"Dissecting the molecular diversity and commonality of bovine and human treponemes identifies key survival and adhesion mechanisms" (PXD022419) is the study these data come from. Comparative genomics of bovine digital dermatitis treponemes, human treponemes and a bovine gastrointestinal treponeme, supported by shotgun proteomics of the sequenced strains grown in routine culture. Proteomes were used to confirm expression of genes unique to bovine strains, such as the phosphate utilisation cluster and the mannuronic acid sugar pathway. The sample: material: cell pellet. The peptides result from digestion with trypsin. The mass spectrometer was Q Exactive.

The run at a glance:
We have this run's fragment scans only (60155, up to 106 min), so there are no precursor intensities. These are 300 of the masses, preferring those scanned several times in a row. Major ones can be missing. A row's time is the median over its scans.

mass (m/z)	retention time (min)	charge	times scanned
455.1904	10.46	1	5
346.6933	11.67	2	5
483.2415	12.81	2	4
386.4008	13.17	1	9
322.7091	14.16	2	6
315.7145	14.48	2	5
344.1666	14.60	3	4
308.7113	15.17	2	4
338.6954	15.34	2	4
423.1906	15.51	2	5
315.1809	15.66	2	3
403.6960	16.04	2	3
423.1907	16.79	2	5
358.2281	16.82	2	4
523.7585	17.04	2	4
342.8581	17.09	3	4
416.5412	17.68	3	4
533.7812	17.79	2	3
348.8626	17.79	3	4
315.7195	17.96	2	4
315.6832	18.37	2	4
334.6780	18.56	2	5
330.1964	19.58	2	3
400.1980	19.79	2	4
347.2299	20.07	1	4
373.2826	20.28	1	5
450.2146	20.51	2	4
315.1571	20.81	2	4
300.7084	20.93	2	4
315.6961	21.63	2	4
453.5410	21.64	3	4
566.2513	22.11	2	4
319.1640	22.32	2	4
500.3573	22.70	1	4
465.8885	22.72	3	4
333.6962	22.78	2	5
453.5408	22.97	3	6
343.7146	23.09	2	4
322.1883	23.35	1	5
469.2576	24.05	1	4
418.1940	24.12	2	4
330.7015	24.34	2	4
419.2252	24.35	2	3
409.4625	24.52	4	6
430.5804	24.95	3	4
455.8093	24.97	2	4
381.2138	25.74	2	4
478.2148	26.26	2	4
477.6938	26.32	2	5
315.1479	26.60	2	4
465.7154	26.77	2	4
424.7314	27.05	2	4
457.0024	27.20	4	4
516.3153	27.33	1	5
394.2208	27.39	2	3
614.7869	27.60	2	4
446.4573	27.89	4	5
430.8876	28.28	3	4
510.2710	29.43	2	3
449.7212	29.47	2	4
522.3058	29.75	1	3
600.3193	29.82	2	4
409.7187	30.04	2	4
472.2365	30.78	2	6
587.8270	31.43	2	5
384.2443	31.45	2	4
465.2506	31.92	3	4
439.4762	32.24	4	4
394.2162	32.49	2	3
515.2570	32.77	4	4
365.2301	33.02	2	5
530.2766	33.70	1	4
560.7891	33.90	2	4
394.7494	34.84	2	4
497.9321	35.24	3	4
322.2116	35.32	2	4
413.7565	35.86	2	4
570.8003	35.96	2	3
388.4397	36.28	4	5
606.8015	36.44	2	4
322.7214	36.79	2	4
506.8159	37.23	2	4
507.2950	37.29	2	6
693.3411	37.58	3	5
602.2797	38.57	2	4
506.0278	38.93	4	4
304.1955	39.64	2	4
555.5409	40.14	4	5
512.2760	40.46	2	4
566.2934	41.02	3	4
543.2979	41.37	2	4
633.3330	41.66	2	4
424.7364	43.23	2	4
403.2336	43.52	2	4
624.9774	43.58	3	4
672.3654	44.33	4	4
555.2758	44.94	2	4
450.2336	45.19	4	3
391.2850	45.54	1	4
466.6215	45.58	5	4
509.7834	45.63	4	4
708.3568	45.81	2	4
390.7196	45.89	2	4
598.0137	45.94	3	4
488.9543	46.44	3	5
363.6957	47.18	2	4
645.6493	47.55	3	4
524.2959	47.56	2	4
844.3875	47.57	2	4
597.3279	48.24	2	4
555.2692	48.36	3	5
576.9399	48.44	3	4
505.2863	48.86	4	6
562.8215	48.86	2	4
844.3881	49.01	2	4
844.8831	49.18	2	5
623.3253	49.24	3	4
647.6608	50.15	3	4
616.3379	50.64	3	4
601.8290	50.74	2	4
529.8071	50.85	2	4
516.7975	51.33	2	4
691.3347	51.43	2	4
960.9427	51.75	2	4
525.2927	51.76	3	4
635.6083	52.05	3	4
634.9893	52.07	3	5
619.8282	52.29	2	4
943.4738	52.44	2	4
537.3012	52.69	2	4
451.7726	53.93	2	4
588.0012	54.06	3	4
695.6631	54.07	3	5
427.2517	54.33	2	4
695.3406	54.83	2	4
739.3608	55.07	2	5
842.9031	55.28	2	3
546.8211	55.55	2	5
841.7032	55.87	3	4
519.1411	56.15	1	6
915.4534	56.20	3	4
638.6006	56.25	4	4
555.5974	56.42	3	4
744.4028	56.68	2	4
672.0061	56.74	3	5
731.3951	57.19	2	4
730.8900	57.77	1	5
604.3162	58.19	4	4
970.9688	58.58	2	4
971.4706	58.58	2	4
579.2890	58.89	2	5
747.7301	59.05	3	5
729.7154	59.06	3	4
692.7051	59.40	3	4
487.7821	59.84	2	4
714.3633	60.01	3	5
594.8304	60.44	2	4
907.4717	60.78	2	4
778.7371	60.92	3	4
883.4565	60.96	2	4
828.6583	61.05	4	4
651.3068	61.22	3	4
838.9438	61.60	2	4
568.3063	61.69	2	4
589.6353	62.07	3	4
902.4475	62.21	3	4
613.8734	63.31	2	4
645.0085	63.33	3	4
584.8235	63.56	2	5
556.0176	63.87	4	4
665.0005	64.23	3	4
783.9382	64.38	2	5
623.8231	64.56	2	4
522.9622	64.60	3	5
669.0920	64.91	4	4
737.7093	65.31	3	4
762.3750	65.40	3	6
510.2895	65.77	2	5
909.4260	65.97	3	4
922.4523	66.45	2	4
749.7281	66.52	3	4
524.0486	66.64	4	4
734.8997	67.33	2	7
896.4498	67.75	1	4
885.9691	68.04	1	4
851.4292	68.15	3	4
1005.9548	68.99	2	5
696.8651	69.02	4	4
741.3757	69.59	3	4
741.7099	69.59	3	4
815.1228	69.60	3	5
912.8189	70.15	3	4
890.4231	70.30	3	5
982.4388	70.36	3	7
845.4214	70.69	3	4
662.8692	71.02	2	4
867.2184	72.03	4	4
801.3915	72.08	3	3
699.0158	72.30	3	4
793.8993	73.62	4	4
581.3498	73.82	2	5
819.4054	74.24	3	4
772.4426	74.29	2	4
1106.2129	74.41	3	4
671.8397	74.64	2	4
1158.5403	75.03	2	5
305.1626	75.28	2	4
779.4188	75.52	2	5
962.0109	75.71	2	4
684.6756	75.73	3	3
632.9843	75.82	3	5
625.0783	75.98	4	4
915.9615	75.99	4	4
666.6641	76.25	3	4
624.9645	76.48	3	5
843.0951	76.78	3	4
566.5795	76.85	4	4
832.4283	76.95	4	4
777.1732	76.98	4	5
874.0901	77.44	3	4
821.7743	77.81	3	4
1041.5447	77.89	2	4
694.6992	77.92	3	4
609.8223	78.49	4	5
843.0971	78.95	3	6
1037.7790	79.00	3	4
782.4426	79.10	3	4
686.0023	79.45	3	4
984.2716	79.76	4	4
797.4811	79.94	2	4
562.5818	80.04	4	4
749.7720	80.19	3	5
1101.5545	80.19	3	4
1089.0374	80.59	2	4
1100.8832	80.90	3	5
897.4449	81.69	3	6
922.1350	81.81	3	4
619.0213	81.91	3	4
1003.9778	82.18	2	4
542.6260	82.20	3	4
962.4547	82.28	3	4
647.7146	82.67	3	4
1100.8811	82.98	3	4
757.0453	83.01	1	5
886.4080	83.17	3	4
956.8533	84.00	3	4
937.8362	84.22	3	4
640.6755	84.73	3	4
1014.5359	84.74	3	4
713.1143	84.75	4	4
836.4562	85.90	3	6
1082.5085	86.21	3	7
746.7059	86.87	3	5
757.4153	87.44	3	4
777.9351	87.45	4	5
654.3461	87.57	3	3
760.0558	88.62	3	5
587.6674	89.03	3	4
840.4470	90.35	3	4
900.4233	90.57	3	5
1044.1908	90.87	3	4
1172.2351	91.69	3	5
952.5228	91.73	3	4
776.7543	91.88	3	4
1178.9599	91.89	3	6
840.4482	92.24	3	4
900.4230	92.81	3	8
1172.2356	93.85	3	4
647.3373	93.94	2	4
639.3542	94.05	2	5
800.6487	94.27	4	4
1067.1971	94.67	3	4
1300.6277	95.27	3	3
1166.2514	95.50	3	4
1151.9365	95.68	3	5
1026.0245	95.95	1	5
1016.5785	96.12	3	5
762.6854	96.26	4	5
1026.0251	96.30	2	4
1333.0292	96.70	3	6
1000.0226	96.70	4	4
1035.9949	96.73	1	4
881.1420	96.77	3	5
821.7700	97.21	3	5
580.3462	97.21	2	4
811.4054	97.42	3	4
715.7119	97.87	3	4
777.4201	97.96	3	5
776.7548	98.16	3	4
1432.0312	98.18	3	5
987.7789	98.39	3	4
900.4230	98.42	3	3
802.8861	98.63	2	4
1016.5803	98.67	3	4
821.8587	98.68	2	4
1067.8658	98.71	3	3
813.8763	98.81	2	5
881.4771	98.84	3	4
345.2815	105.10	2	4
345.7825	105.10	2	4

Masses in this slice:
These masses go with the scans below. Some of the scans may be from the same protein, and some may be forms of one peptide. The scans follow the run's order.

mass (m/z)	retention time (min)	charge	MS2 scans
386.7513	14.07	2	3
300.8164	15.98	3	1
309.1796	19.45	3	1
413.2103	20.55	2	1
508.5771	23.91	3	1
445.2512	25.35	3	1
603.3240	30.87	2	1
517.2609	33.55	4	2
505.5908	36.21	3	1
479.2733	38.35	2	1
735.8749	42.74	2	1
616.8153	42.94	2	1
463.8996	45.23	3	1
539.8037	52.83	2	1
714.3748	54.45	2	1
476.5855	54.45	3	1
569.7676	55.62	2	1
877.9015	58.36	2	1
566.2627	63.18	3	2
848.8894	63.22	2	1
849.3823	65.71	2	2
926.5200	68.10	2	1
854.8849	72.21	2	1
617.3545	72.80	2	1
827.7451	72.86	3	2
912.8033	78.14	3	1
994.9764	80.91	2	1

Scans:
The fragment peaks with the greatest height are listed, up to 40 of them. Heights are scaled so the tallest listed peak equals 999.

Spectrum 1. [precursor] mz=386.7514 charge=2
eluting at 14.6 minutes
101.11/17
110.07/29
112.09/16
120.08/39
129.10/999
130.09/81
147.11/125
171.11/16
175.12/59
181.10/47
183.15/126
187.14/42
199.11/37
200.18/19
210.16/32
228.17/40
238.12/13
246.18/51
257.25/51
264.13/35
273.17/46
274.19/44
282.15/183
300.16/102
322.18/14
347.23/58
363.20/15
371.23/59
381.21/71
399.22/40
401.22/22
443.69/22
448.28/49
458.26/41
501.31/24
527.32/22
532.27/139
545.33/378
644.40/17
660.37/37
Suggested sequence: KVPTTVK 0.99
Peak labels:
101.11/17 (a1)
110.07/29 (?)
112.09/16 (?)
120.08/39 (?)
129.10/999 (y1-H2O)
130.09/81 (y1-NH3)
147.11/125 (y1)
171.11/16 (?)
175.12/59 (?)
181.10/47 (?)
183.15/126 (?)
187.14/42 (?)
199.11/37 (?)
200.18/19 (a2)
210.16/32 (b2-H2O)
228.17/40 (b2)
238.12/13 (?)
246.18/51 (y2)
257.25/51 (?)
264.13/35 (?)
273.17/46 (y5^2+)
274.19/44 (?)
282.15/183 (internal PTT-H2O)
300.16/102 (internal PTT)
322.18/14 (?)
347.23/58 (y3)
363.20/15 (?)
371.23/59 (?)
381.21/71 (?)
399.22/40 (internal VPTT)
401.22/22 (?)
443.69/22 (?)
448.28/49 (y4)
458.26/41 (?)
501.31/24 (?)
527.32/22 (b5)
532.27/139 (?)
545.33/378 (y5)
644.40/17 (y6)
660.37/37 (?)

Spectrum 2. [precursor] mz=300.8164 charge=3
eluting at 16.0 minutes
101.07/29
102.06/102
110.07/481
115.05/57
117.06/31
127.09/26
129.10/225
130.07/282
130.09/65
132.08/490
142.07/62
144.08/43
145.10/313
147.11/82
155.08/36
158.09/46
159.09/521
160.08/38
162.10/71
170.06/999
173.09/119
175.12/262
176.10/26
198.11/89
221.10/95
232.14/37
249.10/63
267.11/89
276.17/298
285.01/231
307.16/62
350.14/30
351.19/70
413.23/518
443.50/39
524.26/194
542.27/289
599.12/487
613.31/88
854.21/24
Suggested sequence: WTAEHTR 0.99
Peak labels:
101.07/29 (?)
102.06/102 (immonium E)
110.07/481 (immonium H)
115.05/57 (?)
117.06/31 (?)
127.09/26 (?)
129.10/225 (?)
130.07/282 (?)
130.09/65 (?)
132.08/490 (?)
142.07/62 (?)
144.08/43 (?)
145.10/313 (internal TA-CO)
147.11/82 (?)
155.08/36 (internal TA-H2O)
158.09/46 (y1-NH3)
159.09/521 (immonium W)
160.08/38 (?)
162.10/71 (?)
170.06/999 (?)
173.09/119 (internal TA)
175.12/262 (y1)
176.10/26 (?)
198.11/89 (y3-H2O^2+)
221.10/95 (?)
232.14/37 (?)
249.10/63 (internal EH-H2O)
267.11/89 (internal EH)
276.17/298 (y2)
285.01/231 (?)
307.16/62 (y5^2+)
350.14/30 (?)
351.19/70 (?)
413.23/518 (y3)
443.50/39 (?)
524.26/194 (y4-H2O)
542.27/289 (y4)
599.12/487 (?)
613.31/88 (y5)
854.21/24 (?)

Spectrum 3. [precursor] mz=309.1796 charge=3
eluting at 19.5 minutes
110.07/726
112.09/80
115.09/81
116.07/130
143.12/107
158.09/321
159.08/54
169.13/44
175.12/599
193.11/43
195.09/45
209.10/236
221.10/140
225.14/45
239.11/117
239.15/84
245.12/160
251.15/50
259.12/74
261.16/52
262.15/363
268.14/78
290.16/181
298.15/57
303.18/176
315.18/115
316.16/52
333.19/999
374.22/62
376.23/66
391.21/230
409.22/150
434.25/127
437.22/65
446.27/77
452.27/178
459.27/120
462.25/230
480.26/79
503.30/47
Suggested sequence: GIHTAIASR 0.99
Peak labels:
110.07/726 (immonium H)
112.09/80 (immonium R-NH3)
115.09/81 (?)
116.07/130 (?)
143.12/107 (a2)
158.09/321 (y1-NH3)
159.08/54 (internal AS)
169.13/44 (?)
175.12/599 (y1)
193.11/43 (?)
195.09/45 (?)
209.10/236 (?)
221.10/140 (internal HT-H2O)
225.14/45 (?)
239.11/117 (internal HT)
239.15/84 (?)
245.12/160 (y2-NH3)
251.15/50 (internal IH)
259.12/74 (?)
261.16/52 (?)
262.15/363 (y2)
268.14/78 (?)
290.16/181 (b3-H2O)
298.15/57 (?)
303.18/176 (parent-H2O^3+)
315.18/115 (y3-H2O)
316.16/52 (y3-NH3)
333.19/999 (y3)
374.22/62 (?)
376.23/66 (?)
391.21/230 (b4-H2O)
409.22/150 (b4)
434.25/127 (?)
437.22/65 (?)
446.27/77 (y4)
452.27/178 (a5)
459.27/120 (?)
462.25/230 (b5-H2O)
480.26/79 (b5)
503.30/47 (?)

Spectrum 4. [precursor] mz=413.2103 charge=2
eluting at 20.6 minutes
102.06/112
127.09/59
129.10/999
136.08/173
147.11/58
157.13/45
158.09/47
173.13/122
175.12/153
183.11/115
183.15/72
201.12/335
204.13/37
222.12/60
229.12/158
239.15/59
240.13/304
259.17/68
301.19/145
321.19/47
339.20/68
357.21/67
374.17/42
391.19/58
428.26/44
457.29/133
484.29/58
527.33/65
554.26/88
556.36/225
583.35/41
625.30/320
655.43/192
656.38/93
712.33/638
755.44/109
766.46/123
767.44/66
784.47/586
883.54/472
Suggested sequence: ISAYSER 0.99
Peak labels:
102.06/112 (immonium E)
127.09/59 (?)
129.10/999 (?)
136.08/173 (immonium Y)
147.11/58 (?)
157.13/45 (?)
158.09/47 (y1-NH3)
173.13/122 (a2)
175.12/153 (y1)
183.11/115 (b2-H2O)
183.15/72 (?)
201.12/335 (b2)
204.13/37 (?)
222.12/60 (?)
229.12/158 (?)
239.15/59 (?)
240.13/304 (?)
259.17/68 (?)
301.19/145 (?)
321.19/47 (?)
339.20/68 (?)
357.21/67 (?)
374.17/42 (y3-NH3)
391.19/58 (y3)
428.26/44 (?)
457.29/133 (?)
484.29/58 (?)
527.33/65 (?)
554.26/88 (y4)
556.36/225 (?)
583.35/41 (?)
625.30/320 (y5)
655.43/192 (?)
656.38/93 (?)
712.33/638 (y6)
755.44/109 (?)
766.46/123 (?)
767.44/66 (?)
784.47/586 (?)
883.54/472 (?)
Probable co-eluting peptide: VEKVEVVRPGK, 3+, precursor 413.92. Ions: 147.11 (y1), 204.13 (y2), 229.12 (b2), 301.19 (y3), 357.21 (b3), 457.29 (y4), 556.36 (y5), 655.43 (y6), 784.47 (y7), 883.54 (y8)

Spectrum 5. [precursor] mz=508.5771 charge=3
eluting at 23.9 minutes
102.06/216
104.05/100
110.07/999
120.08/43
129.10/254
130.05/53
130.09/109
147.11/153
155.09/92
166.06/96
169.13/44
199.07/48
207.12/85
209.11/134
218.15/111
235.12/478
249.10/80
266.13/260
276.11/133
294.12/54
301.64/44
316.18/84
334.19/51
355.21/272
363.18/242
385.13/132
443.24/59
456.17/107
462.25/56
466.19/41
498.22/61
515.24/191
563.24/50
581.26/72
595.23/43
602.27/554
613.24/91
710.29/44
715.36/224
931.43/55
Suggested sequence: VPHQMSELSC[+57.0215]HAK 0.99
Peak labels:
102.06/216 (immonium E)
104.05/100 (immonium M)
110.07/999 (immonium H)
120.08/43 (?)
129.10/254 (y1-H2O)
130.05/53 (?)
130.09/109 (y1-NH3)
147.11/153 (y1)
155.09/92 (?)
166.06/96 (?)
169.13/44 (a2)
199.07/48 (?)
207.12/85 (internal PH-CO)
209.11/134 (internal HA)
218.15/111 (y2)
235.12/478 (internal PH)
249.10/80 (?)
266.13/260 (internal HQ)
276.11/133 (?)
294.12/54 (?)
301.64/44 (y5^2+)
316.18/84 (b3-H2O)
334.19/51 (b3)
355.21/272 (y3)
363.18/242 (internal PHQ)
385.13/132 (internal SC[+57.0215]H)
443.24/59 (?)
456.17/107 (internal SC[+57.0215]HA)
462.25/56 (b4)
466.19/41 (?)
498.22/61 (y4-NH3)
515.24/191 (y4)
563.24/50 (?)
581.26/72 (?)
595.23/43 (?)
602.27/554 (y5)
613.24/91 (?)
710.29/44 (internal PHQMSE)
715.36/224 (y6)
931.43/55 (y8)

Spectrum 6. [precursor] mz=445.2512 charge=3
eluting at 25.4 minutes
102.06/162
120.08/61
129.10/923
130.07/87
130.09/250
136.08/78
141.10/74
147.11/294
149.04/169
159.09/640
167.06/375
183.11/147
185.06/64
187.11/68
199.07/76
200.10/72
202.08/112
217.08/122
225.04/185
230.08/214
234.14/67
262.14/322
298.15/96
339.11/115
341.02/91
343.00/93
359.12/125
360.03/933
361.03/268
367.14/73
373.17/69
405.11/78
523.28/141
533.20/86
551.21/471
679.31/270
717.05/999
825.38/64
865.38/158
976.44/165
Suggested sequence: KIDTVNTTLNSK 0.60
Peak labels:
102.06/162 (?)
120.08/61 (?)
129.10/923 (y1-H2O)
130.07/87 (?)
130.09/250 (y1-NH3)
136.08/78 (?)
141.10/74 (?)
147.11/294 (y1)
149.04/169 (?)
159.09/640 (?)
167.06/375 (?)
183.11/147 (?)
185.06/64 (?)
187.11/68 (?)
199.07/76 (?)
200.10/72 (?)
202.08/112 (?)
217.08/122 (?)
225.04/185 (?)
230.08/214 (?)
234.14/67 (y2)
262.14/322 (?)
298.15/96 (?)
339.11/115 (?)
341.02/91 (?)
343.00/93 (?)
359.12/125 (?)
360.03/933 (?)
361.03/268 (?)
367.14/73 (?)
373.17/69 (?)
405.11/78 (?)
523.28/141 (?)
533.20/86 (?)
551.21/471 (?)
679.31/270 (?)
717.05/999 (?)
825.38/64 (?)
865.38/158 (?)
976.44/165 (?)

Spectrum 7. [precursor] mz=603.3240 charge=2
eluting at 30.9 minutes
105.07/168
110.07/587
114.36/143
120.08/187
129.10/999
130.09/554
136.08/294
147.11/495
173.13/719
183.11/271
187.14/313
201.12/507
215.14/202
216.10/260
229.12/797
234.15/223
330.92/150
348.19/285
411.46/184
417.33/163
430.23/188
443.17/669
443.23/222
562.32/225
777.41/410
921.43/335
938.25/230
Suggested sequence: IDTVNTTLNSK 0.99
Peak labels:
105.07/168 (?)
110.07/587 (?)
114.36/143 (?)
120.08/187 (?)
129.10/999 (y1-H2O)
130.09/554 (y1-NH3)
136.08/294 (?)
147.11/495 (y1)
173.13/719 (?)
183.11/271 (?)
187.14/313 (?)
201.12/507 (a2)
215.14/202 (?)
216.10/260 (?)
229.12/797 (b2)
234.15/223 (y2)
330.92/150 (?)
348.19/285 (y3)
411.46/184 (?)
417.33/163 (?)
430.23/188 (y8-NH3^2+)
443.17/669 (?)
443.23/222 (?)
562.32/225 (y5)
777.41/410 (y7)
921.43/335 (?)
938.25/230 (?)

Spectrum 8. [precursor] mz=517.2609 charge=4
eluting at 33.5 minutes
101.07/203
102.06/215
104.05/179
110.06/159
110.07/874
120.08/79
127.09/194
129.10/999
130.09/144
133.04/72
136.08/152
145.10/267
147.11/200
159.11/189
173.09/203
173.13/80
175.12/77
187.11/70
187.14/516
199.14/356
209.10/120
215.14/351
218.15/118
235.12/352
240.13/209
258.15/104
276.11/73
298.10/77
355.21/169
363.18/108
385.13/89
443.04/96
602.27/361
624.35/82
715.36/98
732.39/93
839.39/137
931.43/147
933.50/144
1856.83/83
Relative to scan 5, this peptide measures about 542.31 Da heavier. Recurring here: scan 5's y1, y2, y3, y5, y6 and y8.
Suggested sequence: ATLEKVPHQMSELSC[+57.0215]HAK 0.90
Peak labels:
101.07/203 (immonium Q)
102.06/215 (immonium E)
104.05/179 (immonium M)
110.06/159 (?)
110.07/874 (immonium H)
120.08/79 (?)
127.09/194 (?)
129.10/999 (y1-H2O)
130.09/144 (y1-NH3)
133.04/72 (immonium C(cam))
136.08/152 (?)
145.10/267 (a2)
147.11/200 (y1)
159.11/189 (?)
173.09/203 (b2)
173.13/80 (?)
175.12/77 (?)
187.11/70 (?)
187.14/516 (?)
199.14/356 (?)
209.10/120 (?)
215.14/351 (?)
218.15/118 (y2)
235.12/352 (?)
240.13/209 (?)
258.15/104 (?)
276.11/73 (?)
298.10/77 (?)
355.21/169 (y3)
363.18/108 (internal PHQ)
385.13/89 (internal SC[+57.0215]H)
443.04/96 (?)
602.27/361 (y5)
624.35/82 (?)
715.36/98 (y6)
732.39/93 (?)
839.39/137 (?)
931.43/147 (y8)
933.50/144 (?)
1856.83/83 (?)

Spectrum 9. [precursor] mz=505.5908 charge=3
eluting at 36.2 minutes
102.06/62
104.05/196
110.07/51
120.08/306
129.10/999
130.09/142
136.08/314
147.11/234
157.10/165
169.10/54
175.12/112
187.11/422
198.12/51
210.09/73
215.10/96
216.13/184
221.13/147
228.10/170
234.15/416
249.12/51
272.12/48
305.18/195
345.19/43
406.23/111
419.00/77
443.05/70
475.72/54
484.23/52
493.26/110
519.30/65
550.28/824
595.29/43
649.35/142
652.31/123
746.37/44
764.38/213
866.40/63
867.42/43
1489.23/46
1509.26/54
Suggested sequence: SKFTMGVDVGSTASK 0.99
Peak labels:
102.06/62 (?)
104.05/196 (immonium M)
110.07/51 (?)
120.08/306 (immonium F)
129.10/999 (y1-H2O)
130.09/142 (y1-NH3)
136.08/314 (?)
147.11/234 (y1)
157.10/165 (internal GV)
169.10/54 (?)
175.12/112 (?)
187.11/422 (internal VD-CO)
198.12/51 (b2-H2O)
210.09/73 (?)
215.10/96 (internal VD)
216.13/184 (b2)
221.13/147 (internal FT-CO)
228.10/170 (?)
234.15/416 (y2)
249.12/51 (internal FT)
272.12/48 (internal GVD)
305.18/195 (y3)
345.19/43 (b3-H2O)
406.23/111 (y4)
419.00/77 (?)
443.05/70 (?)
475.72/54 (?)
484.23/52 (?)
493.26/110 (y5)
519.30/65 (?)
550.28/824 (y6)
595.29/43 (b5)
649.35/142 (y7)
652.31/123 (b6)
746.37/44 (y8-H2O)
764.38/213 (y8)
866.40/63 (b8)
867.42/43 (?)
1489.23/46 (?)
1509.26/54 (?)

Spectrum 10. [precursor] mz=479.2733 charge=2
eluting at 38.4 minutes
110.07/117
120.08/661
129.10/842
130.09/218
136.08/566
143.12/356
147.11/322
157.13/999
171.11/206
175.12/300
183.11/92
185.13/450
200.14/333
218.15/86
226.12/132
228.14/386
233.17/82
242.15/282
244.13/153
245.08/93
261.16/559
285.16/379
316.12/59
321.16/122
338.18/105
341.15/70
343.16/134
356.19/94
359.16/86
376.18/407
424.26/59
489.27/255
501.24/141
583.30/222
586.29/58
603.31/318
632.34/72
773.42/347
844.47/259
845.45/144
Suggested sequence: IAGINLDNK 0.99
Peak labels:
110.07/117 (?)
120.08/661 (?)
129.10/842 (y1-H2O)
130.09/218 (y1-NH3)
136.08/566 (?)
143.12/356 (internal GI-CO)
147.11/322 (y1)
157.13/999 (a2)
171.11/206 (internal GI)
175.12/300 (?)
183.11/92 (?)
185.13/450 (b2)
200.14/333 (internal IN-CO)
218.15/86 (?)
226.12/132 (?)
228.14/386 (internal IN)
233.17/82 (?)
242.15/282 (b3)
244.13/153 (y2-NH3)
245.08/93 (?)
261.16/559 (y2)
285.16/379 (internal GIN)
316.12/59 (?)
321.16/122 (?)
338.18/105 (?)
341.15/70 (?)
343.16/134 (internal NLD)
356.19/94 (internal AGIN)
359.16/86 (y3-NH3)
376.18/407 (y3)
424.26/59 (?)
489.27/255 (y4)
501.24/141 (?)
583.30/222 (?)
586.29/58 (y5-NH3)
603.31/318 (y5)
632.34/72 (?)
773.42/347 (y7)
844.47/259 (?)
845.45/144 (?)

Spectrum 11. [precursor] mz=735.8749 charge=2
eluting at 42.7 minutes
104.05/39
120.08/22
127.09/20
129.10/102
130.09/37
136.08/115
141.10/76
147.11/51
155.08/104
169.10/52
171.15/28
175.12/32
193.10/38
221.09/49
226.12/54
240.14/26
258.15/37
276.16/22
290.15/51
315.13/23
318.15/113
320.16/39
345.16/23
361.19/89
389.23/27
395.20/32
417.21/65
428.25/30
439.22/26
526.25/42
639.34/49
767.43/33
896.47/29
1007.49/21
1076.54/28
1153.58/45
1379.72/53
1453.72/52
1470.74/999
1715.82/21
Suggested sequence: no confident match
Part of the spectrum fits: APGYVVSSSAMEQEKLSYEK, 3+, precursor 735.03. Ions: 147.11 (y1), 169.10 (b2), 226.12 (b3), 276.16 (y2), 439.22 (y3), 526.25 (y4), 639.34 (y5), 767.43 (y6), 896.47 (y7), 1153.58 (y9), 1715.82 (y15)

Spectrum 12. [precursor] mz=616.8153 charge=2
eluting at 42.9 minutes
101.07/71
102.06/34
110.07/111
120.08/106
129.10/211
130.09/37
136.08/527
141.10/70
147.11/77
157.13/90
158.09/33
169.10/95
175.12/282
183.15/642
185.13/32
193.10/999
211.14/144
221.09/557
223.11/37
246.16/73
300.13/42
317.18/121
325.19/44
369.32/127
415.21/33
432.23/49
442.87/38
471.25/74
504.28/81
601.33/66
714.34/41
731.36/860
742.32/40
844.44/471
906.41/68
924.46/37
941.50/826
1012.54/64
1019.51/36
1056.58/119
Suggested sequence: GYAPINGQWAR 0.99
Peak labels:
101.07/71 (immonium Q)
102.06/34 (?)
110.07/111 (?)
120.08/106 (?)
129.10/211 (?)
130.09/37 (?)
136.08/527 (immonium Y)
141.10/70 (internal AP-CO)
147.11/77 (?)
157.13/90 (?)
158.09/33 (y1-NH3)
169.10/95 (internal AP)
175.12/282 (y1)
183.15/642 (internal PI-CO)
185.13/32 (?)
193.10/999 (a2)
211.14/144 (internal PI)
221.09/557 (b2)
223.11/37 (?)
246.16/73 (y2)
300.13/42 (internal NGQ)
317.18/121 (?)
325.19/44 (internal PIN)
369.32/127 (?)
415.21/33 (y3-NH3)
432.23/49 (y3)
442.87/38 (?)
471.25/74 (y8^2+)
504.28/81 (?)
601.33/66 (?)
714.34/41 (y6-NH3)
731.36/860 (y6)
742.32/40 (?)
844.44/471 (y7)
906.41/68 (?)
924.46/37 (y8-NH3)
941.50/826 (y8)
1012.54/64 (y9)
1019.51/36 (?)
1056.58/119 (?)

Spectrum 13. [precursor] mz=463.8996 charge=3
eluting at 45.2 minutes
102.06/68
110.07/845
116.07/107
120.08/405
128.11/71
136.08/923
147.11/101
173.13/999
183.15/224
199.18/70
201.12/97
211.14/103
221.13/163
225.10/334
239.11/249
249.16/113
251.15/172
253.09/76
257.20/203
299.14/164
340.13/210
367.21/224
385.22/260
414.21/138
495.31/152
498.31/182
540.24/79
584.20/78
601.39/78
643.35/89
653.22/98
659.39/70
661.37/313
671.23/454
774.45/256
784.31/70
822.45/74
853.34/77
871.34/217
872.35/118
Suggested sequence: TFGDFYKDQIR 0.55
Peak labels:
102.06/68 (?)
110.07/845 (?)
116.07/107 (?)
120.08/405 (immonium F)
128.11/71 (?)
136.08/923 (immonium Y)
147.11/101 (?)
173.13/999 (?)
183.15/224 (?)
199.18/70 (?)
201.12/97 (?)
211.14/103 (?)
221.13/163 (a2)
225.10/334 (?)
239.11/249 (?)
249.16/113 (?)
251.15/172 (?)
253.09/76 (?)
257.20/203 (?)
299.14/164 (?)
340.13/210 (?)
367.21/224 (?)
385.22/260 (?)
414.21/138 (?)
495.31/152 (?)
498.31/182 (?)
540.24/79 (?)
584.20/78 (?)
601.39/78 (?)
643.35/89 (?)
653.22/98 (?)
659.39/70 (y5)
661.37/313 (?)
671.23/454 (?)
774.45/256 (?)
784.31/70 (?)
822.45/74 (y6)
853.34/77 (?)
871.34/217 (?)
872.35/118 (?)
Probable co-eluting peptide: SLSHDSEDPLLYLHTK, 4+, precursor 464.49. Ions: 147.11 (y1), 201.12 (b2), 385.22 (y3), 498.31 (y4), 540.24 (b5), 661.37 (y5), 774.45 (y6), 871.34 (b8)

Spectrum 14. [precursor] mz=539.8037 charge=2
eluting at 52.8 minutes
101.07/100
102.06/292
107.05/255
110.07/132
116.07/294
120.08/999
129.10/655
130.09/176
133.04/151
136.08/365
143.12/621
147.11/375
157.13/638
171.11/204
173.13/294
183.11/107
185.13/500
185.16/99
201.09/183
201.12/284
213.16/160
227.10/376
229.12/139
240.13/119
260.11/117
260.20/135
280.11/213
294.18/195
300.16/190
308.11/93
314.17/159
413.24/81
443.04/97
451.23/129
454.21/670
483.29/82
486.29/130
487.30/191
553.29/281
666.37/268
Suggested sequence: IAEVLVC[+57.0215]FK 0.99
Peak labels:
101.07/100 (?)
102.06/292 (immonium E)
107.05/255 (?)
110.07/132 (?)
116.07/294 (?)
120.08/999 (immonium F)
129.10/655 (y1-H2O)
130.09/176 (y1-NH3)
133.04/151 (immonium C(cam))
136.08/365 (?)
143.12/621 (?)
147.11/375 (y1)
157.13/638 (a2)
171.11/204 (?)
173.13/294 (?)
183.11/107 (?)
185.13/500 (b2)
185.16/99 (internal VL-CO)
201.09/183 (internal AE)
201.12/284 (internal EV-CO)
213.16/160 (internal VL)
227.10/376 (?)
229.12/139 (internal EV)
240.13/119 (?)
260.11/117 (internal VC[+57.0215])
260.20/135 (?)
280.11/213 (internal C[+57.0215]F-CO)
294.18/195 (y2)
300.16/190 (internal AEV)
308.11/93 (internal C[+57.0215]F)
314.17/159 (b3)
413.24/81 (b4)
443.04/97 (?)
451.23/129 (?)
454.21/670 (y3)
483.29/82 (?)
486.29/130 (?)
487.30/191 (?)
553.29/281 (y4)
666.37/268 (y5)

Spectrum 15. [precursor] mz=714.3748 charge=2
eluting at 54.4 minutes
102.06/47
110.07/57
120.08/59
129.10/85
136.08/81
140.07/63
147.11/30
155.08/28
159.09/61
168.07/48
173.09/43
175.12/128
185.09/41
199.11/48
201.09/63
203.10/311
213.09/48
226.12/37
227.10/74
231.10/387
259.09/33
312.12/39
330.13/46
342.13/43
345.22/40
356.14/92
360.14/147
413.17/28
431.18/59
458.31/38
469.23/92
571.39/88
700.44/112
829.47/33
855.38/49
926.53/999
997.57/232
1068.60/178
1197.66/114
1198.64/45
Suggested sequence: TEEAAPEELIGLR 0.99
Peak labels:
102.06/47 (immonium E)
110.07/57 (?)
120.08/59 (?)
129.10/85 (?)
136.08/81 (?)
140.07/63 (?)
147.11/30 (?)
155.08/28 (?)
159.09/61 (?)
168.07/48 (?)
173.09/43 (internal EA-CO)
175.12/128 (y1)
185.09/41 (?)
199.11/48 (internal PE-CO)
201.09/63 (internal EA)
203.10/311 (a2)
213.09/48 (b2-H2O)
226.12/37 (?)
227.10/74 (internal PE)
231.10/387 (b2)
259.09/33 (internal EE)
312.12/39 (internal EEA-H2O)
330.13/46 (internal EEA)
342.13/43 (b3-H2O)
345.22/40 (y3)
356.14/92 (internal PEE)
360.14/147 (b3)
413.17/28 (b4-H2O)
431.18/59 (b4)
458.31/38 (y4)
469.23/92 (internal PEEL)
571.39/88 (y5)
700.44/112 (y6)
829.47/33 (y7)
855.38/49 (?)
926.53/999 (y8)
997.57/232 (y9)
1068.60/178 (y10)
1197.66/114 (y11)
1198.64/45 (?)

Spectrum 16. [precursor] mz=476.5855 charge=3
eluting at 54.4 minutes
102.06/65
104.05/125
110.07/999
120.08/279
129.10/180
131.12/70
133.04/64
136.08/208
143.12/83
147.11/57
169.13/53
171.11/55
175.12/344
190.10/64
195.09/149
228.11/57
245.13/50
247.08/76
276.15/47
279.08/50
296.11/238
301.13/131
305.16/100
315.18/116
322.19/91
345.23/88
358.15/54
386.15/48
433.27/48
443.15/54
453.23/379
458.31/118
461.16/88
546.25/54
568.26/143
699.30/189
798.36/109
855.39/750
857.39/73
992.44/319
Same neutral mass as scan 15, at another charge and at about the same time. Recurring here: scan 15's y1, y3 and y4.
Suggested sequence: TEEAAPEELIGLR 0.90
Peak labels:
102.06/65 (immonium E)
104.05/125 (?)
110.07/999 (?)
120.08/279 (?)
129.10/180 (?)
131.12/70 (?)
133.04/64 (?)
136.08/208 (?)
143.12/83 (?)
147.11/57 (?)
169.13/53 (?)
171.11/55 (?)
175.12/344 (y1)
190.10/64 (?)
195.09/149 (?)
228.11/57 (?)
245.13/50 (?)
247.08/76 (?)
276.15/47 (?)
279.08/50 (?)
296.11/238 (?)
301.13/131 (?)
305.16/100 (?)
315.18/116 (?)
322.19/91 (?)
345.23/88 (y3)
358.15/54 (?)
386.15/48 (?)
433.27/48 (?)
443.15/54 (?)
453.23/379 (?)
458.31/118 (y4)
461.16/88 (?)
546.25/54 (?)
568.26/143 (?)
699.30/189 (?)
798.36/109 (?)
855.39/750 (?)
857.39/73 (?)
992.44/319 (?)
Probable co-eluting peptide: IC[+57.0215]YHGVMDMFR, 3+, precursor 476.88. Ions: 322.19 (y2), 453.23 (y3), 568.26 (y4), 699.30 (y5), 798.36 (y6), 855.39 (y7), 992.44 (y8)

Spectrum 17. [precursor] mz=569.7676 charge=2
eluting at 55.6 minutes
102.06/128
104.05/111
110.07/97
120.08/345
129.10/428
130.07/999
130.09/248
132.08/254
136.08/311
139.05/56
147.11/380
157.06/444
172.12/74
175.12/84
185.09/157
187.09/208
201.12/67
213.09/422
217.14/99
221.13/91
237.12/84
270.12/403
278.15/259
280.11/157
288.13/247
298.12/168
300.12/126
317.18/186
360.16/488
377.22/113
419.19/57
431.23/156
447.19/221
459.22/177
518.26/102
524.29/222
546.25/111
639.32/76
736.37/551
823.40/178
Suggested sequence: EWSPDFVMK 0.99
Peak labels:
102.06/128 (a1)
104.05/111 (immonium M)
110.07/97 (?)
120.08/345 (immonium F)
129.10/428 (y1-H2O)
130.07/999 (?)
130.09/248 (y1-NH3)
132.08/254 (?)
136.08/311 (?)
139.05/56 (?)
147.11/380 (y1)
157.06/444 (?)
172.12/74 (?)
175.12/84 (?)
185.09/157 (?)
187.09/208 (?)
201.12/67 (?)
213.09/422 (?)
217.14/99 (?)
221.13/91 (?)
237.12/84 (?)
270.12/403 (?)
278.15/259 (y2)
280.11/157 (?)
288.13/247 (a2)
298.12/168 (b2-H2O)
300.12/126 (internal SPD)
317.18/186 (?)
360.16/488 (internal PDF)
377.22/113 (y3)
419.19/57 (?)
431.23/156 (?)
447.19/221 (internal SPDF)
459.22/177 (internal PDFV)
518.26/102 (?)
524.29/222 (y4)
546.25/111 (?)
639.32/76 (y5)
736.37/551 (y6)
823.40/178 (y7)

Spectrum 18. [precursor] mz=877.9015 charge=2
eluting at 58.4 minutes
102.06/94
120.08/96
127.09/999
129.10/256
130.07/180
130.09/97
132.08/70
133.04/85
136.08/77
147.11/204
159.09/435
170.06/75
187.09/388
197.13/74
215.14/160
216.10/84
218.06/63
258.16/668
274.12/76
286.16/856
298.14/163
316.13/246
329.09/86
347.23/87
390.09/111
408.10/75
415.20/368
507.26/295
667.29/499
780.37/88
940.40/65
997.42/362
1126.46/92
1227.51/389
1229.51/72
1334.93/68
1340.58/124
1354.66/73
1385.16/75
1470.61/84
Suggested sequence: VWELTEGC[+57.0215]IC[+57.0215]C[+57.0215]SLK 0.99
Peak labels:
102.06/94 (immonium E)
120.08/96 (?)
127.09/999 (?)
129.10/256 (y1-H2O)
130.07/180 (?)
130.09/97 (y1-NH3)
132.08/70 (?)
133.04/85 (immonium C(cam))
136.08/77 (?)
147.11/204 (y1)
159.09/435 (immonium W)
170.06/75 (?)
187.09/388 (?)
197.13/74 (internal LT-H2O)
215.14/160 (internal LT)
216.10/84 (?)
218.06/63 (internal GC[+57.0215])
258.16/668 (a2)
274.12/76 (internal C[+57.0215]I)
286.16/856 (b2)
298.14/163 (?)
316.13/246 (internal WE)
329.09/86 (?)
347.23/87 (y3)
390.09/111 (internal C[+57.0215]C[+57.0215]S-H2O)
408.10/75 (internal C[+57.0215]C[+57.0215]S)
415.20/368 (b3)
507.26/295 (y4)
667.29/499 (y5)
780.37/88 (y6)
940.40/65 (y7)
997.42/362 (y8)
1126.46/92 (y9)
1227.51/389 (y10)
1229.51/72 (?)
1334.93/68 (?)
1340.58/124 (y11)
1354.66/73 (?)
1385.16/75 (?)
1470.61/84 (?)

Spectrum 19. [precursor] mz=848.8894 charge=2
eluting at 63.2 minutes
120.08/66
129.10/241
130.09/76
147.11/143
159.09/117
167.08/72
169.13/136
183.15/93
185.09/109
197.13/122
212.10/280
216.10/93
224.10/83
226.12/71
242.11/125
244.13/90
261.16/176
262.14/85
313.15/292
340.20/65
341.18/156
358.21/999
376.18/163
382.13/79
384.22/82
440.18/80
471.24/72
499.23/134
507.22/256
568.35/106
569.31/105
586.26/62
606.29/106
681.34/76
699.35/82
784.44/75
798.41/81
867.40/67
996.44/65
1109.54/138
Suggested sequence: IGDNGMLENFVMNDK 0.99
Peak labels:
120.08/66 (immonium F)
129.10/241 (y1-H2O)
130.09/76 (y1-NH3)
147.11/143 (y1)
159.09/117 (?)
167.08/72 (?)
169.13/136 (?)
183.15/93 (?)
185.09/109 (?)
197.13/122 (?)
212.10/280 (?)
216.10/93 (?)
224.10/83 (?)
226.12/71 (?)
242.11/125 (?)
244.13/90 (y2-H2O)
261.16/176 (?)
262.14/85 (y2)
313.15/292 (?)
340.20/65 (?)
341.18/156 (?)
358.21/999 (?)
376.18/163 (y3)
382.13/79 (?)
384.22/82 (?)
440.18/80 (b5-NH3)
471.24/72 (?)
499.23/134 (?)
507.22/256 (y4)
568.35/106 (?)
569.31/105 (?)
586.26/62 (?)
606.29/106 (y5)
681.34/76 (?)
699.35/82 (?)
784.44/75 (?)
798.41/81 (?)
867.40/67 (y7)
996.44/65 (?)
1109.54/138 (y9)
Probable co-eluting peptide: VPSGAWSLITNPIPNK, 2+, precursor 847.47. Ions: 197.13 (b2), 261.16 (y2), 341.18 (b4), 358.21 (y3), 568.35 (y5), 798.41 (b8)

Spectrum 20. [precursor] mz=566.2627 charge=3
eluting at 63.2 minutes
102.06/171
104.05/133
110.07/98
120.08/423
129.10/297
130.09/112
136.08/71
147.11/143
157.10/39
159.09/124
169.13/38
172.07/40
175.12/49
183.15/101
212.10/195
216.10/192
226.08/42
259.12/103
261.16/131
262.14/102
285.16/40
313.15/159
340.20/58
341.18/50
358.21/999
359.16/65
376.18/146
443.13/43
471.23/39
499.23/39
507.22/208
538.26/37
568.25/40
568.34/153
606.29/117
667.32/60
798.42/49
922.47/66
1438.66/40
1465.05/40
The same neutral mass as scan 19, in a different charge state and at about the same time. Recurring here: that scan's y1, y2, y3, y4 and y5.
Suggested sequence: IGDNGMLENFVMNDK 0.90
Peak labels:
102.06/171 (immonium E)
104.05/133 (immonium M)
110.07/98 (?)
120.08/423 (immonium F)
129.10/297 (y1-H2O)
130.09/112 (y1-NH3)
136.08/71 (?)
147.11/143 (y1)
157.10/39 (?)
159.09/124 (?)
169.13/38 (?)
172.07/40 (?)
175.12/49 (?)
183.15/101 (?)
212.10/195 (?)
216.10/192 (?)
226.08/42 (?)
259.12/103 (?)
261.16/131 (?)
262.14/102 (y2)
285.16/40 (?)
313.15/159 (?)
340.20/58 (?)
341.18/50 (?)
358.21/999 (?)
359.16/65 (y3-NH3)
376.18/146 (y3)
443.13/43 (?)
471.23/39 (?)
499.23/39 (?)
507.22/208 (y4)
538.26/37 (?)
568.25/40 (?)
568.34/153 (?)
606.29/117 (y5)
667.32/60 (?)
798.42/49 (?)
922.47/66 (?)
1438.66/40 (?)
1465.05/40 (?)
Probable co-eluting peptide: VPSGAWSLITNPIPNK, 3+, precursor 565.32. Ions: 261.16 (y2), 341.18 (b4), 358.21 (y3), 568.34 (y5), 798.42 (b8)

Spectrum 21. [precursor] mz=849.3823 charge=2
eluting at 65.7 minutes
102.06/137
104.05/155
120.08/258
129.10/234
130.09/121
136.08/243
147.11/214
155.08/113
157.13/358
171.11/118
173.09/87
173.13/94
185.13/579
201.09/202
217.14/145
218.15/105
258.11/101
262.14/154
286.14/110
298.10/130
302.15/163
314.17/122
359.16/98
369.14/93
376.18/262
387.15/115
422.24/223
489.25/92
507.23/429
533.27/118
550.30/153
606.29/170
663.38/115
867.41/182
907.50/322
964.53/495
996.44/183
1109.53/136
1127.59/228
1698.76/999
Relative to scan 20, the neutral mass is about 0.98 Da heavier. The peaks in common include scan 20's y1, y2, y3, y4 and y5.
Suggested sequence: IGDN[+0.9840]GMLENFVMNDK 0.95
Peak labels:
102.06/137 (immonium E)
104.05/155 (immonium M)
120.08/258 (immonium F)
129.10/234 (y1-H2O)
130.09/121 (y1-NH3)
136.08/243 (?)
147.11/214 (y1)
155.08/113 (?)
157.13/358 (?)
171.11/118 (b2)
173.09/87 (?)
173.13/94 (?)
185.13/579 (?)
201.09/202 (?)
217.14/145 (?)
218.15/105 (?)
258.11/101 (?)
262.14/154 (y2)
286.14/110 (b3)
298.10/130 (?)
302.15/163 (?)
314.17/122 (?)
359.16/98 (y3-NH3)
369.14/93 (?)
376.18/262 (y3)
387.15/115 (?)
422.24/223 (?)
489.25/92 (?)
507.23/429 (y4)
533.27/118 (?)
550.30/153 (?)
606.29/170 (y5)
663.38/115 (?)
867.41/182 (y7)
907.50/322 (?)
964.53/495 (?)
996.44/183 (y8)
1109.53/136 (y9)
1127.59/228 (?)
1698.76/999 (?)

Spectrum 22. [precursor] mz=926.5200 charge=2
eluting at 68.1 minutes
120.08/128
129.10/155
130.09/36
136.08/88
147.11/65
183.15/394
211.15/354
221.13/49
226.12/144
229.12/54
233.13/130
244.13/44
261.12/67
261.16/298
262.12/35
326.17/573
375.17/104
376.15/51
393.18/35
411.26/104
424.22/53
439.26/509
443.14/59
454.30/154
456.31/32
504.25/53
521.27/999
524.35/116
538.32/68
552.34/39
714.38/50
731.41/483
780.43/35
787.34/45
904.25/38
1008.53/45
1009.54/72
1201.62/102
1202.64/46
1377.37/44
Suggested sequence: IPIDLVGNADIPLPYNK 0.98
Peak labels:
120.08/128 (?)
129.10/155 (y1-H2O)
130.09/36 (y1-NH3)
136.08/88 (immonium Y)
147.11/65 (y1)
183.15/394 (a2)
211.15/354 (b2)
221.13/49 (?)
226.12/144 (?)
229.12/54 (internal ID)
233.13/130 (internal PY-CO)
244.13/44 (y2-NH3)
261.12/67 (internal PY)
261.16/298 (y2)
262.12/35 (?)
326.17/573 (internal PID)
375.17/104 (internal PYN)
376.15/51 (?)
393.18/35 (?)
411.26/104 (a4)
424.22/53 (y3)
439.26/509 (b4)
443.14/59 (?)
454.30/154 (?)
456.31/32 (?)
504.25/53 (y4-NH3)
521.27/999 (y4)
524.35/116 (a5)
538.32/68 (internal PIDLV)
552.34/39 (b5)
714.38/50 (y6-NH3)
731.41/483 (y6)
780.43/35 (?)
787.34/45 (?)
904.25/38 (?)
1008.53/45 (?)
1009.54/72 (?)
1201.62/102 (y11)
1202.64/46 (?)
1377.37/44 (?)

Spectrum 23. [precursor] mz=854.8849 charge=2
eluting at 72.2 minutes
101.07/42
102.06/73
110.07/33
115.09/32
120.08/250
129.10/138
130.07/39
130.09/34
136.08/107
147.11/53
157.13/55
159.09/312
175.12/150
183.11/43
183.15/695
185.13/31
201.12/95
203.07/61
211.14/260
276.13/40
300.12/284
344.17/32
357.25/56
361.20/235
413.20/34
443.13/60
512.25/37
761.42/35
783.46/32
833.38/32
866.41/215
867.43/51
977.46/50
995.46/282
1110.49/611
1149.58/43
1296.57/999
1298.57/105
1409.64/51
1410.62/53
Suggested sequence: SDPIWDEFQTEWR 0.99
Peak labels:
101.07/42 (immonium Q)
102.06/73 (immonium E)
110.07/33 (?)
115.09/32 (?)
120.08/250 (immonium F)
129.10/138 (?)
130.07/39 (?)
130.09/34 (?)
136.08/107 (?)
147.11/53 (?)
157.13/55 (?)
159.09/312 (immonium W)
175.12/150 (y1)
183.11/43 (?)
183.15/695 (internal PI-CO)
185.13/31 (?)
201.12/95 (?)
203.07/61 (b2)
211.14/260 (internal PI)
276.13/40 (internal FQ)
300.12/284 (b3)
344.17/32 (y2-NH3)
357.25/56 (?)
361.20/235 (y2)
413.20/34 (b4)
443.13/60 (?)
512.25/37 (internal DPIW)
761.42/35 (?)
783.46/32 (?)
833.38/32 (?)
866.41/215 (y6)
867.43/51 (?)
977.46/50 (y7-H2O)
995.46/282 (y7)
1110.49/611 (y8)
1149.58/43 (?)
1296.57/999 (y9)
1298.57/105 (?)
1409.64/51 (y10)
1410.62/53 (?)

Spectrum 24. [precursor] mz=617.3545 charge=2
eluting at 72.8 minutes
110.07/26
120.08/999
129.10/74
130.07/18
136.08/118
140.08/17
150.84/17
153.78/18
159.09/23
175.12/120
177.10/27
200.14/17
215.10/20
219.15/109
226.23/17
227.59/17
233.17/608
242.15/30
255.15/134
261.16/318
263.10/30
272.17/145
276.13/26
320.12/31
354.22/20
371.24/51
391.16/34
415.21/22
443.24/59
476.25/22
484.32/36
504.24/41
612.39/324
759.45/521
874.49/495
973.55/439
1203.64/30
Suggested sequence: LFVDFGALVPR 0.99
Peak labels:
110.07/26 (?)
120.08/999 (immonium F)
129.10/74 (?)
130.07/18 (?)
136.08/118 (?)
140.08/17 (?)
150.84/17 (?)
153.78/18 (?)
159.09/23 (?)
175.12/120 (y1)
177.10/27 (?)
200.14/17 (?)
215.10/20 (?)
219.15/109 (?)
226.23/17 (?)
227.59/17 (?)
233.17/608 (a2)
242.15/30 (internal GAL)
255.15/134 (y2-NH3)
261.16/318 (b2)
263.10/30 (internal DF)
272.17/145 (y2)
276.13/26 (internal FGA)
320.12/31 (internal DFG)
354.22/20 (y3-NH3)
371.24/51 (y3)
391.16/34 (internal DFGA)
415.21/22 (?)
443.24/59 (?)
476.25/22 (?)
484.32/36 (y4)
504.24/41 (?)
612.39/324 (y6)
759.45/521 (y7)
874.49/495 (y8)
973.55/439 (y9)
1203.64/30 (?)

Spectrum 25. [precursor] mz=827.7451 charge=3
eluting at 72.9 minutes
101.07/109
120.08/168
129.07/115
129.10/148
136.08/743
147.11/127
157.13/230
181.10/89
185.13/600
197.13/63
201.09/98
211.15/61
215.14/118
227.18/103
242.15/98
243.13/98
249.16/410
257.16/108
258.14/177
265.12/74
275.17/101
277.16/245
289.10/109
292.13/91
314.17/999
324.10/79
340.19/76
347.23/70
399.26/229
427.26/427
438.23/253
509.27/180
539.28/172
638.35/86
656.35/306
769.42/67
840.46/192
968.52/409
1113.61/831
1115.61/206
Suggested sequence: IYTSEYC[+57.0215]QLNGALGAALFAYQK 0.90
Peak labels:
101.07/109 (immonium Q)
120.08/168 (immonium F)
129.07/115 (?)
129.10/148 (y1-H2O)
136.08/743 (immonium Y)
147.11/127 (y1)
157.13/230 (?)
181.10/89 (?)
185.13/600 (?)
197.13/63 (?)
201.09/98 (?)
211.15/61 (?)
215.14/118 (?)
227.18/103 (?)
242.15/98 (internal GAL)
243.13/98 (?)
249.16/410 (a2)
257.16/108 (y2-H2O)
258.14/177 (y2-NH3)
265.12/74 (?)
275.17/101 (y2)
277.16/245 (b2)
289.10/109 (?)
292.13/91 (?)
314.17/999 (?)
324.10/79 (?)
340.19/76 (?)
347.23/70 (?)
399.26/229 (?)
427.26/427 (?)
438.23/253 (y3)
509.27/180 (y4)
539.28/172 (?)
638.35/86 (?)
656.35/306 (y5)
769.42/67 (y6)
840.46/192 (y7)
968.52/409 (y9)
1113.61/831 (?)
1115.61/206 (?)
Probable co-eluting peptide: LAEIIPIEQAVESLK, 2+, precursor 826.98. Ions: 185.13 (b2), 314.17 (b3), 347.23 (y3), 427.26 (b4), 1113.61 (y10)

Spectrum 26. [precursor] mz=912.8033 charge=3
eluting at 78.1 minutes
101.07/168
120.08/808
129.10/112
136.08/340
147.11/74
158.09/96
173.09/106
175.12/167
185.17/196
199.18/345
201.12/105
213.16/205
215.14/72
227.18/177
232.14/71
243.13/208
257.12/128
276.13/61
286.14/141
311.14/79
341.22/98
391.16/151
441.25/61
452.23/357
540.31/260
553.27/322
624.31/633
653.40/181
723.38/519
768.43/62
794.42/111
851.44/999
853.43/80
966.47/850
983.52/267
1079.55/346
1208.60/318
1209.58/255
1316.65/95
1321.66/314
Suggested sequence: VIQQALDSAGFADVLELDGAVATGYGR 0.99
Peak labels:
101.07/168 (immonium Q)
120.08/808 (immonium F)
129.10/112 (?)
136.08/340 (immonium Y)
147.11/74 (?)
158.09/96 (y1-NH3)
173.09/106 (internal AT)
175.12/167 (y1)
185.17/196 (a2)
199.18/345 (?)
201.12/105 (?)
213.16/205 (b2)
215.14/72 (internal LE-CO)
227.18/177 (?)
232.14/71 (y2)
243.13/208 (internal LE)
257.12/128 (internal QQ)
276.13/61 (internal AGF)
286.14/141 (internal ADV)
311.14/79 (?)
341.22/98 (b3)
391.16/151 (internal GFAD)
441.25/61 (internal IQQA)
452.23/357 (y4)
540.31/260 (b5)
553.27/322 (y5)
624.31/633 (y6)
653.40/181 (b6)
723.38/519 (y7)
768.43/62 (b7)
794.42/111 (y8)
851.44/999 (y9)
853.43/80 (?)
966.47/850 (y10)
983.52/267 (b10)
1079.55/346 (y11)
1208.60/318 (y12)
1209.58/255 (?)
1316.65/95 (b13)
1321.66/314 (?)

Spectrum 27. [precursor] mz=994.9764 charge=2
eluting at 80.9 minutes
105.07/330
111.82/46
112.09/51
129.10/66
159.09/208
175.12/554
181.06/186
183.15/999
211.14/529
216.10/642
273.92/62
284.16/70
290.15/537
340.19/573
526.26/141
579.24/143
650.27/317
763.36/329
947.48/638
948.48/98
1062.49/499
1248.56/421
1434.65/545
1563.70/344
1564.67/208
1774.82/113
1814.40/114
Suggested sequence: SQPIEWWDALLASSDDR 0.99
Peak labels:
105.07/330 (?)
111.82/46 (?)
112.09/51 (immonium R-NH3)
129.10/66 (?)
159.09/208 (immonium W)
175.12/554 (y1)
181.06/186 (?)
183.15/999 (internal PI-CO)
211.14/529 (internal PI)
216.10/642 (b2)
273.92/62 (?)
284.16/70 (?)
290.15/537 (y2)
340.19/573 (internal PIE)
526.26/141 (internal PIEW)
579.24/143 (y5)
650.27/317 (y6)
763.36/329 (y7)
947.48/638 (y9)
948.48/98 (?)
1062.49/499 (y10)
1248.56/421 (y11)
1434.65/545 (y12)
1563.70/344 (y13)
1564.67/208 (?)
1774.82/113 (?)
1814.40/114 (?)

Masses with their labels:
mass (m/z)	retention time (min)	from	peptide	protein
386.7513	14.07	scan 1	KVPTTVK	Uncharacterized protein (A0A0B7GSQ6)
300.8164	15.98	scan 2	WTAEHTR	Uncharacterized protein (A0A0B7GSQ6)
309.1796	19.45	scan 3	GIHTAIASR	fldI
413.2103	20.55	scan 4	ISAYSER	Uncharacterized protein (A0A0B7GSQ6)
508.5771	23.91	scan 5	VPHQMSELSC[+57.0215]HAK	fldI
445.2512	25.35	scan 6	KIDTVNTTLNSK (uncertain)	Uncharacterized protein (A0A0B7GSQ6), if the peptide is right
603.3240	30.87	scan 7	IDTVNTTLNSK	Uncharacterized protein (A0A0B7GSQ6)
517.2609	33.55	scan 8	ATLEKVPHQMSELSC[+57.0215]HAK	fldI
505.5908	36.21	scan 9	SKFTMGVDVGSTASK	fldI
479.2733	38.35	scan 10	IAGINLDNK	Uncharacterized protein (A0A0B7GSQ6)
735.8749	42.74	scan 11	not assigned	-
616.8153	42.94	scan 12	GYAPINGQWAR	CobW/P47K family protein (A0A0B7GWV0)
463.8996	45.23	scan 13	TFGDFYKDQIR (uncertain)	CobW/P47K family protein (A0A0B7GWV0), if the peptide is right
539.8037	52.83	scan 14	IAEVLVC[+57.0215]FK	Uncharacterized protein (A0A0B7GSQ6)
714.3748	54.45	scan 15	TEEAAPEELIGLR	CobW/P47K family protein (A0A0B7GWV0)
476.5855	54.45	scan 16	TEEAAPEELIGLR	CobW/P47K family protein (A0A0B7GWV0)
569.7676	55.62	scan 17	EWSPDFVMK	a variant or close relative of Uncharacterized protein (A0A0B7GSQ6)
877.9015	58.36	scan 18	VWELTEGC[+57.0215]IC[+57.0215]C[+57.0215]SLK	CobW/P47K family protein (A0A0B7GWV0)
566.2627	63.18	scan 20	IGDNGMLENFVMNDK	fldI
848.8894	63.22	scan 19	IGDNGMLENFVMNDK	fldI
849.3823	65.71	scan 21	IGDN[+0.9840]GMLENFVMNDK	fldI
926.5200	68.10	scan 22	IPIDLVGNADIPLPYNK	Uncharacterized protein (A0A0B7GSQ6)
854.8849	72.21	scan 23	SDPIWDEFQTEWR	Uncharacterized protein (A0A0B7GSQ6)
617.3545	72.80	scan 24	LFVDFGALVPR	Uncharacterized protein (A0A0B7GSQ6)
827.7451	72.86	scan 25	IYTSEYC[+57.0215]QLNGALGAALFAYQK	fldI
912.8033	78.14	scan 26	VIQQALDSAGFADVLELDGAVATGYGR	fldI
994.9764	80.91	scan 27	SQPIEWWDALLASSDDR	CobW/P47K family protein (A0A0B7GWV0)

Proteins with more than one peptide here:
- Scans 1, 2, 4, 7, 10, 14, 17, 22, 23 and 24: 10 peptides of Uncharacterized protein (TPHV1_20211, A0A0B7GSQ6, Treponema phagedenis) or of its close relatives. Scan 6 may belong here too.
- Scans 3, 5, 8, 9, 19, 20, 21, 25 and 26: 7 peptides of R-phenyllactate dehydratase activator (fldI, A0A0B7GUQ8, Treponema phagedenis). These scans cover residues 2-16, 44-88, 113-127, 191-199 and 237-258 of its 264 residues.
- Scans 12, 15, 16, 18 and 27: 4 peptides of CobW/P47K family protein (FUT82_05620, A0A0B7GWV0, Treponema phagedenis). These scans cover residues 53-66, 150-162, 180-196 and 247-257 of its 296 residues. Scan 13 may belong here too.